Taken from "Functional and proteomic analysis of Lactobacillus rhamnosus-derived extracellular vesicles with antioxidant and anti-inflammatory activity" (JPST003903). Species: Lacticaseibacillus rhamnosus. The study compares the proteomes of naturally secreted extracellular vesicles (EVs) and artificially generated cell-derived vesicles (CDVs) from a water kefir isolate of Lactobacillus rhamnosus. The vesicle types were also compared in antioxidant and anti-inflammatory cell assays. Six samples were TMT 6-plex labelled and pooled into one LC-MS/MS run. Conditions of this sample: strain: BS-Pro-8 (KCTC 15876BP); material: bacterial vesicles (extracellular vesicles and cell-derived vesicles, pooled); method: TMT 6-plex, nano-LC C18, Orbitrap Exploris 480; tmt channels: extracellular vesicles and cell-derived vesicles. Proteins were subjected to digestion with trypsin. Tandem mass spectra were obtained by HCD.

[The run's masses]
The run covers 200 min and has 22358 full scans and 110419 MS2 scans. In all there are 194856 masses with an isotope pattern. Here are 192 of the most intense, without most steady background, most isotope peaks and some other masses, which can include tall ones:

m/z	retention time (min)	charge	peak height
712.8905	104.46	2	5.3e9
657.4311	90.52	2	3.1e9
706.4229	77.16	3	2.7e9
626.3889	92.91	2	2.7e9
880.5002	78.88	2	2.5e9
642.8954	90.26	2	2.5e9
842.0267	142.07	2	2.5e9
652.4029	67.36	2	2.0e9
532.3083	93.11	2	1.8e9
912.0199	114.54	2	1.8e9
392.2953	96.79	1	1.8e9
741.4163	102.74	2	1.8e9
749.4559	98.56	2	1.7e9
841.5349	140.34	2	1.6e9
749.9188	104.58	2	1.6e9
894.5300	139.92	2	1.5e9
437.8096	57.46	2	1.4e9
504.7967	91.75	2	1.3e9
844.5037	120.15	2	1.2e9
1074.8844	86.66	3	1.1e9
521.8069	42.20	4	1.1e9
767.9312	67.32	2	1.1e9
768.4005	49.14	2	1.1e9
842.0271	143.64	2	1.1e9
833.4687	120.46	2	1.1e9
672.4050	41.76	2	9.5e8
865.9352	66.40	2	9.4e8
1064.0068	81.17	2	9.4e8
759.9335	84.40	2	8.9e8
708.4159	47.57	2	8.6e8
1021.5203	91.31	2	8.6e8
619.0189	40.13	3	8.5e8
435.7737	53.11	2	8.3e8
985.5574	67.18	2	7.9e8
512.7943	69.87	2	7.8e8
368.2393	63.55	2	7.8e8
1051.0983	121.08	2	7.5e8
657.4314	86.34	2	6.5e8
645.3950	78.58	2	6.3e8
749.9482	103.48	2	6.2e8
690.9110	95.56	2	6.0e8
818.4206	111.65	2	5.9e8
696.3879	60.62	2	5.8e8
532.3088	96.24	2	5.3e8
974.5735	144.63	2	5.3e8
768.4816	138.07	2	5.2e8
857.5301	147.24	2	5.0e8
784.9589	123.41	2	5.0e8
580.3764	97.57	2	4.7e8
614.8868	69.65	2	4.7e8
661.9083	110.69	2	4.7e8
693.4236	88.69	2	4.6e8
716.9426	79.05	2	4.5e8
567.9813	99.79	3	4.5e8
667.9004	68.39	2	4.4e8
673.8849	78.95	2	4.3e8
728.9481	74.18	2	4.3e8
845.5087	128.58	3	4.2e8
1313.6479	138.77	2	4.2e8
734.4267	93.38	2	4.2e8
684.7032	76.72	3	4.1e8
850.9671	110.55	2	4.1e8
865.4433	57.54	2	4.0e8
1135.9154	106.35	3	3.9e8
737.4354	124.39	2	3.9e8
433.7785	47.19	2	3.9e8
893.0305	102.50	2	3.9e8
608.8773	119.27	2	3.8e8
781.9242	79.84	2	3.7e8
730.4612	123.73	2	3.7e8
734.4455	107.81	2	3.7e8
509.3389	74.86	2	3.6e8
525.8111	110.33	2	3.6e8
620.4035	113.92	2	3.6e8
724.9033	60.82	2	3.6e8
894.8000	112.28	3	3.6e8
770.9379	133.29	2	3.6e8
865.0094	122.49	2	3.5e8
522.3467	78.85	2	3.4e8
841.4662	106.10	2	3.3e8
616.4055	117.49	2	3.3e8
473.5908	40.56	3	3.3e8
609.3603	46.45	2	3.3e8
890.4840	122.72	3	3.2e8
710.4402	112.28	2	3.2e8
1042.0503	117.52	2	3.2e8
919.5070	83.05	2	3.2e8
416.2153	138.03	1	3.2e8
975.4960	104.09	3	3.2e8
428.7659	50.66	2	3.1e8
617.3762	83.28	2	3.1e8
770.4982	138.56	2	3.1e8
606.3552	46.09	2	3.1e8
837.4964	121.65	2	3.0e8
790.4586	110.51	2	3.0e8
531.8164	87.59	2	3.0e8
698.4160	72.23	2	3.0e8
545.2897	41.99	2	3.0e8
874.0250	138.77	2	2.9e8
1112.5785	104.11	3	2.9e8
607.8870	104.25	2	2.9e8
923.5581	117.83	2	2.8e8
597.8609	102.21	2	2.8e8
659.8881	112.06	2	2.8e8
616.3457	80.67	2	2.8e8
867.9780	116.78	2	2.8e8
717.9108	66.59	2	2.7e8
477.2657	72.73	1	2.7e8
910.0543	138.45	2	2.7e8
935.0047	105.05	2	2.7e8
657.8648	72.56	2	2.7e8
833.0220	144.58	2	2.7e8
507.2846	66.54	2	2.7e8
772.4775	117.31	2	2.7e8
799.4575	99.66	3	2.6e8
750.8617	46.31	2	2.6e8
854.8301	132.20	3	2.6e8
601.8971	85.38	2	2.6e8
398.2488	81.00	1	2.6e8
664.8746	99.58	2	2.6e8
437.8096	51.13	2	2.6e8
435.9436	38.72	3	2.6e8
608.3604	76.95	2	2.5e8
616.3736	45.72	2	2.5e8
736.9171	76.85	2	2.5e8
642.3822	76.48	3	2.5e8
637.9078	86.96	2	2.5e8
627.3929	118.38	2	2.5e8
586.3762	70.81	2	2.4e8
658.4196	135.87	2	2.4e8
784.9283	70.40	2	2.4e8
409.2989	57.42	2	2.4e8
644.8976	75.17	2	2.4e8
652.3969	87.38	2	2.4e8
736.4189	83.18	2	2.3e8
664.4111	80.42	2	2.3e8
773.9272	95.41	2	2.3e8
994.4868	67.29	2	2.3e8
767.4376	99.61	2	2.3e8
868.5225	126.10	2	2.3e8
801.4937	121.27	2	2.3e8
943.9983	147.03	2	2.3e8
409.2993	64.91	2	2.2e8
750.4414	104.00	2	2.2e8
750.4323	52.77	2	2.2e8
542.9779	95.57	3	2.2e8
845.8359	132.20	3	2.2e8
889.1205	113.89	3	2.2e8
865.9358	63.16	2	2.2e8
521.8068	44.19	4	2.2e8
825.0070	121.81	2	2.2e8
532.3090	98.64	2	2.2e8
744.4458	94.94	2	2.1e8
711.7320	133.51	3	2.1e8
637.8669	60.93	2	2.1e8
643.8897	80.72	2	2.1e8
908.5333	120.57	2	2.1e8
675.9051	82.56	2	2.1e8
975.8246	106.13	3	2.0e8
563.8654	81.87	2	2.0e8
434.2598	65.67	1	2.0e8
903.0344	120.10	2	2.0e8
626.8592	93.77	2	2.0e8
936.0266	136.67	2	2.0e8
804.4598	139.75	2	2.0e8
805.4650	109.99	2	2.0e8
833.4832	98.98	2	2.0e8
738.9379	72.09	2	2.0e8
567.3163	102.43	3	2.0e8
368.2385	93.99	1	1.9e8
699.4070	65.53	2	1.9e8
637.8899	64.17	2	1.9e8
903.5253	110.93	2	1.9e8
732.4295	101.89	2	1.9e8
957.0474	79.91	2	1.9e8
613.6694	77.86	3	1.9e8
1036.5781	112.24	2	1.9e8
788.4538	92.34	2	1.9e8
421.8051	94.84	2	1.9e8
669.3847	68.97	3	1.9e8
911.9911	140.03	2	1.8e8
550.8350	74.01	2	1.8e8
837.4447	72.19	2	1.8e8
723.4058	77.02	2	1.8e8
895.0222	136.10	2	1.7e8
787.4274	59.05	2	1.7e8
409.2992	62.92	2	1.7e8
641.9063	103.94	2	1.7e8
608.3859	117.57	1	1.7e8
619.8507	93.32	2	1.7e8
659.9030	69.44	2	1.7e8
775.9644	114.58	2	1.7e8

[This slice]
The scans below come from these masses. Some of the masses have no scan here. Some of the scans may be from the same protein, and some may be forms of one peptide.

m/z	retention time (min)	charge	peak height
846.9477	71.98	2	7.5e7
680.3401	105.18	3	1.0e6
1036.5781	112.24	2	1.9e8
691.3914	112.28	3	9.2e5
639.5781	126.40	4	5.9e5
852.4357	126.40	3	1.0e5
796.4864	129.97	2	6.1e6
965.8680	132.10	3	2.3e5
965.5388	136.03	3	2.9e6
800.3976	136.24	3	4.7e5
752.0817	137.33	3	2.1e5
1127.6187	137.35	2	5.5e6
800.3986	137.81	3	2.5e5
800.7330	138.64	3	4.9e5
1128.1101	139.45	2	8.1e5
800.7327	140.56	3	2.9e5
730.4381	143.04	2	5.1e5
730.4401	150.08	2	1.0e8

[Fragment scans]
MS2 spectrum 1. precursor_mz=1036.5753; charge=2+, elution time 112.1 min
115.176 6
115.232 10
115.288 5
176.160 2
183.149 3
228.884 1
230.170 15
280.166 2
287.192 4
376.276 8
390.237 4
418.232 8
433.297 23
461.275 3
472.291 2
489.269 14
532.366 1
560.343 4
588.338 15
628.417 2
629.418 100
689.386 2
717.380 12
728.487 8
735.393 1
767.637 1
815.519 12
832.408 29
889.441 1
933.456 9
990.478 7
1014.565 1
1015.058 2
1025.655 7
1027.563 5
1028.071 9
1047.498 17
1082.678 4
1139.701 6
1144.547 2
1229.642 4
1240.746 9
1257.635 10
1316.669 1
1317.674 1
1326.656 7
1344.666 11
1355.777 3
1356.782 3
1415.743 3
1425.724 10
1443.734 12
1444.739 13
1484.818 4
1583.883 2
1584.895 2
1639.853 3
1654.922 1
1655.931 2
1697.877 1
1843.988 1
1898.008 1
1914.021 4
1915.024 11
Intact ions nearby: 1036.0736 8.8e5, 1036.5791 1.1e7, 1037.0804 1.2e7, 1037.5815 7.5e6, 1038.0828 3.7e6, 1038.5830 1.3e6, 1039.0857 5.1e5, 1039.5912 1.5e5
Fragment ions: y1 +K(+229.16) (376.276); y2 +G (433.297); y3 +V (532.366); y4 +P (629.418); y5 +V (728.487); y6 +S (815.519); y8 +PI (1025.655); y9 +G (1082.678); y10 +G (1139.701); y11 +T (1240.746); y12 +D (1355.777); y13 +E (1484.818); y14 +V (1583.883); y15 +A (1654.922); b1 +(+229.16)-G (287.192); b2 +M (418.232); b3 +A (489.269); b4 +V (588.338); b5 +E (717.380); b6 +D (832.408); b7 +T (933.456); b8 +G (990.478); b9 +G (1047.498); b10 +P (1144.547); b11 +I (1257.635); b12 +S (1344.666); b13 +V (1443.734); b15 +PV (1639.853); b12-H2O (1326.656); b13-H2O (1425.724); a2 (390.237); a3 (461.275); a4 (560.343); a5 (689.386); a11 (1229.642); a12 (1316.669); a13 (1415.743); p-H2O 2+ (1027.563); p-NH3 2+ (1028.071); tag ion (230.170); a12 13C (1317.674); y12 13C (1356.782); b13 13C (1444.739); y14 13C (1584.895); y15 13C (1655.931)
Top hit: (+229.16)-GMAVEDTGGPISVPVGK(+229.16)
Assignment confidence: 0.99

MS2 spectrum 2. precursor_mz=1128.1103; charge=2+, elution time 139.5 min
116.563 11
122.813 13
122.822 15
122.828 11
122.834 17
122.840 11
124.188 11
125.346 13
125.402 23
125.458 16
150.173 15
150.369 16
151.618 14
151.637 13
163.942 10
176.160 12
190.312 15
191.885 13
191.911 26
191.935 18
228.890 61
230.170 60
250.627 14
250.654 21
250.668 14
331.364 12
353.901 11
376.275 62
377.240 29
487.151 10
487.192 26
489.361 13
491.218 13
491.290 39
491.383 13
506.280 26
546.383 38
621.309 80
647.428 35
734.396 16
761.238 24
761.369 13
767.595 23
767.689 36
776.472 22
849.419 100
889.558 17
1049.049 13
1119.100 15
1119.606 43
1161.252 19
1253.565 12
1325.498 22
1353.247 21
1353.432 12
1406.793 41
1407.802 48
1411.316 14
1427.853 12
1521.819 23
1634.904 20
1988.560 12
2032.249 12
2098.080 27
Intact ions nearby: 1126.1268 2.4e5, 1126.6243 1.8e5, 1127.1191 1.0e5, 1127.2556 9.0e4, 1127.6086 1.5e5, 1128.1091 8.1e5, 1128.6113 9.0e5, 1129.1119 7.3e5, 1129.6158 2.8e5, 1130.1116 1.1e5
Fragment ions: y1 +K(+229.16) (376.275); y2 +I (489.361); y3 +G (546.383); y4 +T (647.428); y5 +E (776.472); y6 +L (889.558); y11 (1406.793); y12 +N(+0.98) (1521.819); y13 +L (1634.904); b1 +(+229.16)-F (377.240); b2 +E (506.280); b3 +D (621.309); b4 +L (734.396); b5 +N(+0.98) (849.419); b9 (1253.565); p-H2O 2+ (1119.100); p-NH3 2+ (1119.606); tag ion (230.170); y11 13C (1407.802)
Top hit: (+229.16)-FEDLN(+0.98)TSSEILETGIK(+229.16)
Assignment confidence: 0.99

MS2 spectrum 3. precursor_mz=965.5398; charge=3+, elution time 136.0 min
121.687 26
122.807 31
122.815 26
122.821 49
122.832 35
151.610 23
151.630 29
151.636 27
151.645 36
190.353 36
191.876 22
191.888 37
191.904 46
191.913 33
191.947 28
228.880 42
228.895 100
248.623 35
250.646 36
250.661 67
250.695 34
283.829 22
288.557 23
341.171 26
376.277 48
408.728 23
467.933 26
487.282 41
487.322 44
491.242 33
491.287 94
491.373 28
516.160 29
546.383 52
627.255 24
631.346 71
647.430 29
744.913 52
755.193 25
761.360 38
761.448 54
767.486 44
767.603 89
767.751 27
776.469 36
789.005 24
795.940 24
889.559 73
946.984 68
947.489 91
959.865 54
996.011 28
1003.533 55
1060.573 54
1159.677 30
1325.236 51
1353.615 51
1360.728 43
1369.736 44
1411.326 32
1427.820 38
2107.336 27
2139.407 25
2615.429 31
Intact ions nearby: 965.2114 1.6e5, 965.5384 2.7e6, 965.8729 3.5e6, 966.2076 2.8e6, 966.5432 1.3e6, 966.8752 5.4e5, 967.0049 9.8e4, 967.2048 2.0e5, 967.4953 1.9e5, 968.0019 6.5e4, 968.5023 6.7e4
Relative to scan 2, the neutral mass is about 639.39 Da heavier. Shared peaks include that scan's y1, y3, y4, y5 and y6.
Fragment ions: y1 +K(+229.16) (376.277); y3 +GI (546.383); y4 +T (647.430); y5 +E (776.469); y6 +L (889.559); b7 2+ (631.346); b9 2+ +LN (744.913); b13 2+ (946.984); b14 2+ +I (1003.533); p-NH3 3+ (959.865); b13 2+ 13C (947.489)
Top hit: (+229.16)-DAPK(+229.16)FEDLNTSSEILETGIK(+229.16)
Assignment confidence: 0.90

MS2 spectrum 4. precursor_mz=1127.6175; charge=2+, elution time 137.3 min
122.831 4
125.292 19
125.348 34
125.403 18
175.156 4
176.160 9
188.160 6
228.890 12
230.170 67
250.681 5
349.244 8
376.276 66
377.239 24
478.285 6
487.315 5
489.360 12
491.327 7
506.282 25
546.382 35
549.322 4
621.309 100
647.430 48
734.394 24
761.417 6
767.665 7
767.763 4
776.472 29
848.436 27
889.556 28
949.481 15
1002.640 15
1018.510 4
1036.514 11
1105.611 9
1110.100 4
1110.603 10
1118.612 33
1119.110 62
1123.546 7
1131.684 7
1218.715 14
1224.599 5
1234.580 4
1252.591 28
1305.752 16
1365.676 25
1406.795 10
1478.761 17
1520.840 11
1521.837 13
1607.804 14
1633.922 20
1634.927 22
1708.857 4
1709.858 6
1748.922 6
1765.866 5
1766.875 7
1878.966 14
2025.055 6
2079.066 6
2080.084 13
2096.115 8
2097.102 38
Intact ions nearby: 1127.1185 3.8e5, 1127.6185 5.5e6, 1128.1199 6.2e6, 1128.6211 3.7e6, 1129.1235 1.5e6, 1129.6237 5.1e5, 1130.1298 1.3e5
Against scan 2, the neutral mass is about 0.99 Da lighter. Shared peaks include that scan's b4, y1, y2, y3, y4, y5, y6 and y11. Moved by the same mass: scan 2's b5 to 848.436, b9 to 1252.591, y12 to 1520.840, y13 to 1633.922.
Fragment ions: y1 +K(+229.16) (376.276); y2 +I (489.360); y3 +G (546.382); y4 +T (647.430); y5 +E (776.472); y6 +L (889.556); y7 +I (1002.640); y8 +E (1131.684); y9 +S (1218.715); y10 +S (1305.752); y11 +T (1406.795); y12 +N (1520.840); y13 +L (1633.922); b1 +(+229.16)-F (377.239); b2 +E (506.282); b3 +D (621.309); b4 +L (734.394); b5 +N (848.436); b6 +T (949.481); b7 +S (1036.514); b8 +S (1123.546); b9 +E (1252.591); b10 +I (1365.676); b11 +L (1478.761); b12 +E (1607.804); b13 +T (1708.857); b14 +G (1765.866); b15 +I (1878.966); b7-H2O (1018.510); b9-H2O (1234.580); a1 (349.244); a2 (478.285); a9 (1224.599); p-H2O 2+ (1118.612); p-NH3 2+ (1119.110); tag ion (230.170); y12 13C (1521.837); y13 13C (1634.927); b13 13C (1709.858); b14 13C (1766.875)
Top hit: (+229.16)-FEDLNTSSEILETGIK(+229.16)
Assignment confidence: 0.99

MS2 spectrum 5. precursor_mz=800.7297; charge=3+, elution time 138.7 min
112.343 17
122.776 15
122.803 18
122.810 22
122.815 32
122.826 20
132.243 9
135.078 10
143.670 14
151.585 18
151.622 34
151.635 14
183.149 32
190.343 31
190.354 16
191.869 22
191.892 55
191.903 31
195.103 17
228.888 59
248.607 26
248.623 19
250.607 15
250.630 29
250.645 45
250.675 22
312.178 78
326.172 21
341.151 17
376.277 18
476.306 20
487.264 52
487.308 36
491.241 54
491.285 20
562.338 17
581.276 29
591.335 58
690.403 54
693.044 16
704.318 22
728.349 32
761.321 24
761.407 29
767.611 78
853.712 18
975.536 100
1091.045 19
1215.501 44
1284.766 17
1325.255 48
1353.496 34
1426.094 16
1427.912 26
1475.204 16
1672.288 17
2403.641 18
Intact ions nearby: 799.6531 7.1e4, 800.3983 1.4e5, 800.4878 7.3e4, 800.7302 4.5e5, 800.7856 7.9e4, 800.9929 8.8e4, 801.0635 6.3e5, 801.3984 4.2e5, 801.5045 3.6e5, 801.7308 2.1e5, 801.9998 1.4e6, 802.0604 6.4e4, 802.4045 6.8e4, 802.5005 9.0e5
Fragment ions: y2 +HR (312.178); y5 +GPD (581.276); y6 +F (728.349); y11 (1215.501); b2 +(+229.16)-VF (476.306); b3 +N(+0.98) (591.335); b4 +V (690.403); b7 +LGD (975.536); y13-H2O 2+ (704.318); internal DPI (326.172)
Top hit: (+229.16)-VFN(+0.98)VLGDPIDDGEAFGPDHR
Assignment confidence: 0.90

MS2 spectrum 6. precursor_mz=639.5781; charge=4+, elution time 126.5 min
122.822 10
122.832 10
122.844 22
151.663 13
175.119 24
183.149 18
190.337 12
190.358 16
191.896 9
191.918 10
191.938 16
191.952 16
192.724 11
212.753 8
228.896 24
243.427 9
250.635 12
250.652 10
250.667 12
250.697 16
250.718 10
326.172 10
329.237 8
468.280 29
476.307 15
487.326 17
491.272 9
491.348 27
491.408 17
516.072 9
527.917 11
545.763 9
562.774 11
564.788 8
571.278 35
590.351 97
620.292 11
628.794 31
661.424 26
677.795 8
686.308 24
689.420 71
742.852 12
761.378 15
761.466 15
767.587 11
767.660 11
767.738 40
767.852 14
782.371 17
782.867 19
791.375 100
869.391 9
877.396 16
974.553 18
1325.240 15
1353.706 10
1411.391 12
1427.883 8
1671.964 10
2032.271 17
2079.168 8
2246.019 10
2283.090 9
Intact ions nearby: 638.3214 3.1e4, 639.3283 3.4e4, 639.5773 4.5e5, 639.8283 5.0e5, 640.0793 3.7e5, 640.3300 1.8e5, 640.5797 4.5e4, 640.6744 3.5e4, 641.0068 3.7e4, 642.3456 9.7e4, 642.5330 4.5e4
Fragment ions: y1 +R (175.119); y3 +HR (468.280); y10 2+ (571.278); y11 2+ +D (628.794); y12 2+ +D (686.308); y13 2+ +I (742.852); y14 2+ +P (791.375); y14 3+ (527.917); y16 2+ +GD (877.396); b1 +(+229.16)-V (329.237); b2 +F (476.307); b3 +N (590.351); b4 +V (689.420); b7 +LGD (974.553); y12-NH3 2+ (677.795); y14-H2O 2+ (782.371); y14-NH3 2+ (782.867); a4 (661.424); internal DPI (326.172)
Top hit: (+229.16)-VFNVLGDPIDDGEAFGPDHRR
Assignment confidence: 0.99

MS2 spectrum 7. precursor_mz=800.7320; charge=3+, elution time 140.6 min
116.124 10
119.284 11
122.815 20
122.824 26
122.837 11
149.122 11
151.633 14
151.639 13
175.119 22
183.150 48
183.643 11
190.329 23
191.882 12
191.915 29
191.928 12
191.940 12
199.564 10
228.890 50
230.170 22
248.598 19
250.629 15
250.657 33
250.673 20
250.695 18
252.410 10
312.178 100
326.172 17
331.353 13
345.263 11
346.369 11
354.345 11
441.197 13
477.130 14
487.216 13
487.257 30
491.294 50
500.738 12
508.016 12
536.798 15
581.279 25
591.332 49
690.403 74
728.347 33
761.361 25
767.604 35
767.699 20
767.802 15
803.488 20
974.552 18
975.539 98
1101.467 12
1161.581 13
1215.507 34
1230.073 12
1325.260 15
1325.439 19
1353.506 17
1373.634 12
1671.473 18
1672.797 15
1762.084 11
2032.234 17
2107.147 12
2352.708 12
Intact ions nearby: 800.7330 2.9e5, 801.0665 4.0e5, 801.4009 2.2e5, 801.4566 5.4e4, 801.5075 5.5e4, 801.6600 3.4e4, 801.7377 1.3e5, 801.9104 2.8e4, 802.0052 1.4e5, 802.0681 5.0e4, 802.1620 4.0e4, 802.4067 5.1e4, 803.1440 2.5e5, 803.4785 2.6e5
The same precursor as scan 5, but 2 min later. Shared peaks include that scan's b3, b4, b7, y2, y5, y6 and y11.
Fragment ions: y1 +R (175.119); y2 +H (312.178); y5 +GPD (581.279); y6 +F (728.347); y11 (1215.507); b3 +(+229.16)-VFN(+0.98) (591.332); b4 +V (690.403); b5 +L (803.488); b7 +GD (975.539); internal DPI (326.172); internal DPID (441.197); tag ion (230.170)
Top hit: (+229.16)-VFN(+0.98)VLGDPIDDGEAFGPDHR
Assignment confidence: 0.90

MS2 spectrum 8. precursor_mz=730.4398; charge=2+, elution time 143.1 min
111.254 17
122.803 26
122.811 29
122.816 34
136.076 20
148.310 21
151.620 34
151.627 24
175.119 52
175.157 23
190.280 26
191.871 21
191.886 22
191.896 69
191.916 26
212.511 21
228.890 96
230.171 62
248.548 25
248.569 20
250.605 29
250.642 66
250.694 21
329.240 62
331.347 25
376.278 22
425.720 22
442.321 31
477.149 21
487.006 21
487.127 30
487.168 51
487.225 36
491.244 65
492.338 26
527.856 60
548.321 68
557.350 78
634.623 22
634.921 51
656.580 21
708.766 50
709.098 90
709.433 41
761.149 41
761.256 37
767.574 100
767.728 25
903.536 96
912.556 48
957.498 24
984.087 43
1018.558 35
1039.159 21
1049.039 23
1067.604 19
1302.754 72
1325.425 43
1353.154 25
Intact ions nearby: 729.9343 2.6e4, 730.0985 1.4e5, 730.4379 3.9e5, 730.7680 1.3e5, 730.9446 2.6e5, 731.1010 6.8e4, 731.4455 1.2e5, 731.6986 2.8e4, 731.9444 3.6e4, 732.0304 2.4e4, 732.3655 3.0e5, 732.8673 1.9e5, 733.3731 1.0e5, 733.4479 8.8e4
Fragment ions: y1 +R (175.119); y4 +PYL (548.321); y7 +LLE (903.536); y8 +D (1018.558); b1 +(+229.16)-V (329.240); b2 +I (442.321); b3 +D (557.350); b6 +LLE (912.556); immonium Y (136.076); tag ion (230.171)
Top hit: (+229.16)-VIDLLEPYLR
Assignment confidence: 0.98

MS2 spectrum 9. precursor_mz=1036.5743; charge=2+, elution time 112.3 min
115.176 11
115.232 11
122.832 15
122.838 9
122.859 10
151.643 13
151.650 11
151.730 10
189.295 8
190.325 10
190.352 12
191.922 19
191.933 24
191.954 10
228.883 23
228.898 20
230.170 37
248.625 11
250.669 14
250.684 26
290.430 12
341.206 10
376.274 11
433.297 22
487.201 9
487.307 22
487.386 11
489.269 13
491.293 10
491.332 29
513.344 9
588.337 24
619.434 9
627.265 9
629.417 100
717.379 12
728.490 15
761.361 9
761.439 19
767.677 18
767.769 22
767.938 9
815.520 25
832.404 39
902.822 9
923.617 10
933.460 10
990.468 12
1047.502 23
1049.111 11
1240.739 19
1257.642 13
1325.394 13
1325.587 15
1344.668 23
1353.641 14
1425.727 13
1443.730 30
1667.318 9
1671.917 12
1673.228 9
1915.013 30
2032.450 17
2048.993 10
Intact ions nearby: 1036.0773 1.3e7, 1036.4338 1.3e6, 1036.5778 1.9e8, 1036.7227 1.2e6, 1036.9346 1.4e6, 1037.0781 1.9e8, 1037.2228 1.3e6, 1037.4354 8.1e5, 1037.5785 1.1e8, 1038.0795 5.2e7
The same precursor as scan 1 and at about the same time. Shared peaks include that scan's b12, b13, y1, y2, y4, y5, y6 and y11.
Fragment ions: y1 +K(+229.16) (376.274); y2 +G (433.297); y4 +PV (629.417); y5 +V (728.490); y6 +S (815.520); y11 (1240.739); b3 +(+229.16)-GMA (489.269); b4 +V (588.337); b5 +E (717.379); b6 +D (832.404); b7 +T (933.460); b8 +G (990.468); b9 +G (1047.502); b11 +PI (1257.642); b12 +S (1344.668); b13 +V (1443.730); b13-H2O (1425.727); tag ion (230.170)
Top hit: (+229.16)-GMAVEDTGGPISVPVGK(+229.16)
Assignment confidence: 0.99

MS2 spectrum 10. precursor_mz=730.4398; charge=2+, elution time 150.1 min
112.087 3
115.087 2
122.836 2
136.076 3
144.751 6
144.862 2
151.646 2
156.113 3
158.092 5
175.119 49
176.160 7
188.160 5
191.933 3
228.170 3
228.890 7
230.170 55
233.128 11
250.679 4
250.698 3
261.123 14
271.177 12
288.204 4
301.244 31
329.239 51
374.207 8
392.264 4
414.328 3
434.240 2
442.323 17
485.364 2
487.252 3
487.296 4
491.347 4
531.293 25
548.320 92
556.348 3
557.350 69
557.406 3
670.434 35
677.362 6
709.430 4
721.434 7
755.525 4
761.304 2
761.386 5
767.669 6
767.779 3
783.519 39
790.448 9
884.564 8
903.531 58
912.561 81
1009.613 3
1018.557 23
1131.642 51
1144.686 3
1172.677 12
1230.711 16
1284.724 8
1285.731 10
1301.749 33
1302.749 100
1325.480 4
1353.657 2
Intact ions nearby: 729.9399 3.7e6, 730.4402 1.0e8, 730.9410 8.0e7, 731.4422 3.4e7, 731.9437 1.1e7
The same precursor as scan 8, but 7 min later. Shared peaks include scan 8's b1, b2, b3, b6, y1, y4, y7 and y8.
Fragment ions: y1 +R (175.119); y2 +L (288.204); y4 +PY (548.320); y5 +E (677.362); y6 +L (790.448); y7 +L (903.531); y8 +D (1018.557); y9 +I (1131.642); b1 +(+229.16)-V (329.239); b2 +I (442.323); b3 +D (557.350); b4 +L (670.434); b5 +L (783.519); b6 +E (912.561); b7 +P (1009.613); b8 +Y (1172.677); y1-NH3 (158.092); y2-NH3 (271.177); y3-NH3 (434.240); y4-NH3 (531.293); a1 (301.244); a2 (414.328); a5 (755.525); a6 (884.564); a8 (1144.686); p-H2O 2+ (721.434); internal PY-CO (233.128); internal PY (261.123); internal PYL (374.207); immonium R-NH3 (112.087); immonium Y (136.076); tag ion (230.170)
Top hit: (+229.16)-VIDLLEPYLR
Assignment confidence: 0.99

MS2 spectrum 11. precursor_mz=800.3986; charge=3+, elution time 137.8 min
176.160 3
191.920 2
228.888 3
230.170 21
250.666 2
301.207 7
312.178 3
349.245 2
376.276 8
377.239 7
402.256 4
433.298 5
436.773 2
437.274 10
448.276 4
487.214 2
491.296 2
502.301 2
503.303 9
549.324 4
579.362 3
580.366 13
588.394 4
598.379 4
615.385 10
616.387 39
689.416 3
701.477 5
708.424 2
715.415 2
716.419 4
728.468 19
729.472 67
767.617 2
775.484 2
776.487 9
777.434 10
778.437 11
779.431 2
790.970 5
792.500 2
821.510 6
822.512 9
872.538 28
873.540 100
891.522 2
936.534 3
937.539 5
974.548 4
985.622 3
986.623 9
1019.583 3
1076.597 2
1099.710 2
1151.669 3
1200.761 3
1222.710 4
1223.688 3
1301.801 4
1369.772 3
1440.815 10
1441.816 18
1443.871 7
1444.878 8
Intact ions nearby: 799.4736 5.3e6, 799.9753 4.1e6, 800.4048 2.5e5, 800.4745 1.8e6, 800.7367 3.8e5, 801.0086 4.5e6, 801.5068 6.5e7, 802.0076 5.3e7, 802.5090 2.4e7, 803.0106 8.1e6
Relative to scan 5, the neutral mass is about 0.99 Da lighter. Recurring here: scan 5's y2. Shifted by that mass: scan 5's b4 to 689.416, b7 to 974.548.
Fragment ions: y2 +HR (312.178); b4 (689.416); b7 +LGD (974.548); tag ion (230.170)
Top hit: (+229.16)-VFNVLGDPIDDGEAFGPDHR
Assignment confidence: 0.60
Probable co-eluting peptide: (+229.16)-FATLDLQGFK(+229.16) [z=2] - y1 (376.276); b2 (448.276); b3 (549.324); y3 (580.366); y4 (708.424); b5 (777.434); y5 (821.510); y6 (936.534)

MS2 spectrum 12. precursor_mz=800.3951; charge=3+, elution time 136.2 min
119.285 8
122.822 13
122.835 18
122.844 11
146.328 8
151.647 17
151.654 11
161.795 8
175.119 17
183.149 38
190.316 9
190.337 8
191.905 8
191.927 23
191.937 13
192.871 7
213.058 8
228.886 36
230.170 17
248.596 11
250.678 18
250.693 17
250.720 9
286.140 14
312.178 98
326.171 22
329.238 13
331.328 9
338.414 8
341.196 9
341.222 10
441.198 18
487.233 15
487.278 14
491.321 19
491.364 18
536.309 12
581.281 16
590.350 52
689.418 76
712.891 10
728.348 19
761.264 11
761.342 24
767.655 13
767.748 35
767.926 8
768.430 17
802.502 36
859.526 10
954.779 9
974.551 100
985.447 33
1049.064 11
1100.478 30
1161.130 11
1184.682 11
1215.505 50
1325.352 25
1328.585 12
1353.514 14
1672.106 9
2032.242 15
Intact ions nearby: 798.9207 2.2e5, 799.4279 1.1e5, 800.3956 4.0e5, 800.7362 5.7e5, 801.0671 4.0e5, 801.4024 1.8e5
Against scan 5, the neutral mass is about 1.00 Da lighter. Shared peaks include that scan's y2, y5, y6 and y11. Moved by the same mass: scan 5's b7 to 974.551.
Fragment ions: y1 +R (175.119); y2 +H (312.178); y5 +GPD (581.281); y6 +F (728.348); y9 +GEA (985.447); y10 +D (1100.478); y11 +D (1215.505); y12 +I (1328.585); b1 +(+229.16)-V (329.238); b3 +FN (590.350); b4 +V (689.418); b5 +L (802.502); b6 +G (859.526); b7 +D (974.551); b9 +PI (1184.682); internal LGD (286.140); internal DPI (326.171); internal DPID (441.198); tag ion (230.170)
Top hit: (+229.16)-VFNVLGDPIDDGEAFGPDHR
Assignment confidence: 0.90

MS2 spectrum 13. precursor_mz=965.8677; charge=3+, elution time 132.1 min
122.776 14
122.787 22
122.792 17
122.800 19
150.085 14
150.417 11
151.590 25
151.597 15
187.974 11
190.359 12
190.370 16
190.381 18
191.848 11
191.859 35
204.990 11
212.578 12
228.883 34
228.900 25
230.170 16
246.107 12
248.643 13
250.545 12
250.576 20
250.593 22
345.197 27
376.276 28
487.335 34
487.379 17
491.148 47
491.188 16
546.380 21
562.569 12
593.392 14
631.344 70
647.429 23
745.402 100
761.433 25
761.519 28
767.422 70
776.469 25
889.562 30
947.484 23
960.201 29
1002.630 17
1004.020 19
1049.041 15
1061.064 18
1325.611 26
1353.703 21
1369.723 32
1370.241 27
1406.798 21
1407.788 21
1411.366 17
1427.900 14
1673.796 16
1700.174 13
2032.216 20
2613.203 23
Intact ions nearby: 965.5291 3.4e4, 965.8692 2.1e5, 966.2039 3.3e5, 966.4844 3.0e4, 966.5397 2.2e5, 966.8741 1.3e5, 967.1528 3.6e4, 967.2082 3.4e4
Relative to scan 3, the neutral mass is about 0.98 Da heavier. The peaks in common include scan 3's b7 2+, y1, y3, y4, y5 and y6. Moved by the same mass, divided by the ion's charge: that scan's b9 2+ to 745.402, b13 2+ to 947.484, b14 2+ to 1004.020.
Fragment ions: y1 +K(+229.16) (376.276); y3 +GI (546.380); y4 +T (647.429); y5 +E (776.469); y6 +L (889.562); y7 +I (1002.630); y11 (1406.798); b1 +(+229.16)-D (345.197); b7 2+ (631.344); b9 2+ +LN(+0.98) (745.402); b13 2+ (947.484); b14 2+ +I (1004.020); p-NH3 3+ (960.201); tag ion (230.170)
Top hit: (+229.16)-DAPK(+229.16)FEDLN(+0.98)TSSEILETGIK(+229.16)
Assignment confidence: 0.90

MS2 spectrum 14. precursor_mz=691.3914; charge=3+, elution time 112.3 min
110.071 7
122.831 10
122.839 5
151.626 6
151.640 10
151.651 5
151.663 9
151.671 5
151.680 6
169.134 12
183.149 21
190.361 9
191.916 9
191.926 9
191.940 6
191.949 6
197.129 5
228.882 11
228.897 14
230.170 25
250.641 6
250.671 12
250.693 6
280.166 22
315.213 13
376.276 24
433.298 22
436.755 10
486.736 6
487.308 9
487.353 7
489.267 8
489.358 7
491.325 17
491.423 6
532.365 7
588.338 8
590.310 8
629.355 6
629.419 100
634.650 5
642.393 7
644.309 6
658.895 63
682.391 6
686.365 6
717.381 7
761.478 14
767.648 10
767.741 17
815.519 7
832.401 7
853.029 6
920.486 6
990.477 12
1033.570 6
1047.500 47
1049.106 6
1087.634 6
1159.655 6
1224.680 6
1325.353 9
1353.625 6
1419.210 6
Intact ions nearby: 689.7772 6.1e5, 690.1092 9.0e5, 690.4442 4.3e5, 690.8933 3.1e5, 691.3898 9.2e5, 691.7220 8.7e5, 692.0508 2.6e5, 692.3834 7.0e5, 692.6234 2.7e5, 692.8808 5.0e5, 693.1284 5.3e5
The same neutral mass as scan 1, in a different charge state and at about the same time. The peaks in common include scan 1's b6, b8, b9, y1, y2, y3, y4 and y6.
Fragment ions: y1 +K(+229.16) (376.276); y2 +G (433.298); y3 +V (532.365); y4 +P (629.419); y4 2+ (315.213); y6 +SV (815.519); b3 +(+229.16)-GMA (489.267); b4 +V (588.338); b5 +E (717.381); b6 +D (832.401); b8 +TG (990.477); b9 +G (1047.500); tag ion (230.170)
Top hit: (+229.16)-GMAVEDTGGPISVPVGK(+229.16)
Assignment confidence: 0.99

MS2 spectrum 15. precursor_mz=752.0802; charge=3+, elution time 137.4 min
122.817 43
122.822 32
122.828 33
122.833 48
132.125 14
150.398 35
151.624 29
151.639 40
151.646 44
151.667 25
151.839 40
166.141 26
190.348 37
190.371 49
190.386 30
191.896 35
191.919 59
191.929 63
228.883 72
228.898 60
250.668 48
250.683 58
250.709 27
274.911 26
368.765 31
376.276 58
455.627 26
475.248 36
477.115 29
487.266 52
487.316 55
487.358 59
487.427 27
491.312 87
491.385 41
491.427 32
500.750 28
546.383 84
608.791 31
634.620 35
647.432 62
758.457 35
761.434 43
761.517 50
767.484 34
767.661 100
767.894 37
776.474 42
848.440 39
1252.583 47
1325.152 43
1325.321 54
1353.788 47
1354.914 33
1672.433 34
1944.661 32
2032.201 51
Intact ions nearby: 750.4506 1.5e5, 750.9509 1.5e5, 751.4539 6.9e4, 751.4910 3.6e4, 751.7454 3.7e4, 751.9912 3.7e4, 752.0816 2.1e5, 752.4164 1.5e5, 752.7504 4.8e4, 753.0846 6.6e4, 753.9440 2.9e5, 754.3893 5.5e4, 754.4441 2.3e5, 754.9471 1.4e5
The same neutral mass as scan 4, in a different charge state and at about the same time. The peaks in common include scan 4's b5, b9, y1, y3, y4 and y5.
Fragment ions: y1 +K(+229.16) (376.276); y3 +GI (546.383); y4 +T (647.432); y5 +E (776.474); b5 (848.440); b9 (1252.583); y5-H2O (758.457)
Top hit: (+229.16)-FEDLNTSSEILETGIK(+229.16)
Assignment confidence: 0.90

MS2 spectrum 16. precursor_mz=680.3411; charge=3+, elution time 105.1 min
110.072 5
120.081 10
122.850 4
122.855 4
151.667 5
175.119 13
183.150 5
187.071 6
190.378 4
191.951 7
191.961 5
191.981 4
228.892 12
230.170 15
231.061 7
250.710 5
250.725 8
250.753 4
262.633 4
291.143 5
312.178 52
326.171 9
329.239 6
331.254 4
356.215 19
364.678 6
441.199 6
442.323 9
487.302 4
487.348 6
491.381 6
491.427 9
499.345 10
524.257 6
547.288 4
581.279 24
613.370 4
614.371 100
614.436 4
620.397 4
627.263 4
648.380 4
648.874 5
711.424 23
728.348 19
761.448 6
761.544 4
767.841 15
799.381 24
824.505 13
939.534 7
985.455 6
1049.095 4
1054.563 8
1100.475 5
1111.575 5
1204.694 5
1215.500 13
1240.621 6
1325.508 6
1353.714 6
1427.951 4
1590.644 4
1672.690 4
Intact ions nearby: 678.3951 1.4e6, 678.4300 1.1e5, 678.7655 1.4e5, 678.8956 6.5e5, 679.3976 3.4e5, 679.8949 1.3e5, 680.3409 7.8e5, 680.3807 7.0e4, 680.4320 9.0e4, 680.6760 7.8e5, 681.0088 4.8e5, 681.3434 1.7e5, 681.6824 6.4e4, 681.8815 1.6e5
Compared with scan 12, the neutral mass is about 360.16 Da lighter. The peaks in common include scan 12's b1, y1, y2, y5, y6, y9, y10 and y11. Moved by the same mass: that scan's b9 to 824.505 (b6 here).
Fragment ions: y1 +R (175.119); y2 +H (312.178); y4 +PD (524.257); y4 2+ (262.633); y5 +G (581.279); y5 2+ (291.143); y6 +F (728.348); y6 2+ (364.678); y7 +A (799.381); y9 +GE (985.455); y10 +D (1100.475); y11 +D (1215.500); b1 +(+229.16)-V (329.239); b2 +L (442.323); b3 +G (499.345); b4 +D (614.371); b5 +P (711.424); b6 +I (824.505); b7 +D (939.534); b8 +D (1054.563); b9 +G (1111.575); b10 +E (1240.621); internal GE (187.071); internal DD (231.061); internal DPI (326.171); internal DPID (441.199); internal PIDDGE (627.263); immonium H (110.072); immonium F (120.081); tag ion (230.170)
Top hit: (+229.16)-VLGDPIDDGEAFGPDHR
Assignment confidence: 0.99

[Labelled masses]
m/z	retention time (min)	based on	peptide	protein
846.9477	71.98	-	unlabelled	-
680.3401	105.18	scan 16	(+229.16)-VLGDPIDDGEAFGPDHR	atpD
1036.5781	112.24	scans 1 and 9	(+229.16)-GMAVEDTGGPISVPVGK(+229.16)	atpD
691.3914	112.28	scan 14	(+229.16)-GMAVEDTGGPISVPVGK(+229.16)	atpD
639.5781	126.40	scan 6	(+229.16)-VFNVLGDPIDDGEAFGPDHRR	atpD
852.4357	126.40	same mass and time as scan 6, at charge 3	(+229.16)-VFNVLGDPIDDGEAFGPDHRR	atpD
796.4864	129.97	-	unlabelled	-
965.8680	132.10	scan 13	(+229.16)-DAPK(+229.16)FEDLN(+0.98)TSSEILETGIK(+229.16)	atpD
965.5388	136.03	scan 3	(+229.16)-DAPK(+229.16)FEDLNTSSEILETGIK(+229.16)	atpD
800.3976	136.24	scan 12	(+229.16)-VFNVLGDPIDDGEAFGPDHR	atpD
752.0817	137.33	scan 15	(+229.16)-FEDLNTSSEILETGIK(+229.16)	atpD
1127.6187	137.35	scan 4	(+229.16)-FEDLNTSSEILETGIK(+229.16)	atpD
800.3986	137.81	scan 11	(+229.16)-VFNVLGDPIDDGEAFGPDHR (uncertain)	atpD, if the peptide is right
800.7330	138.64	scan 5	(+229.16)-VFN(+0.98)VLGDPIDDGEAFGPDHR	atpD
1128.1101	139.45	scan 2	(+229.16)-FEDLN(+0.98)TSSEILETGIK(+229.16)	atpD
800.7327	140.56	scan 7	(+229.16)-VFN(+0.98)VLGDPIDDGEAFGPDHR	atpD
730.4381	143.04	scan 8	(+229.16)-VIDLLEPYLR	atpD
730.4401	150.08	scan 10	(+229.16)-VIDLLEPYLR	atpD

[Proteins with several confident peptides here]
- Scans 1, 2, 3, 4, 5, 6, 7, 8, 9, 10, 12, 13, 14, 15 and 16: 7 peptides of ATP synthase subunit beta (atpD, A0A171J9P8). These scans cover residues 70-86, 92-112 and 118-147 of its 488 residues. Scan 11 may belong here too.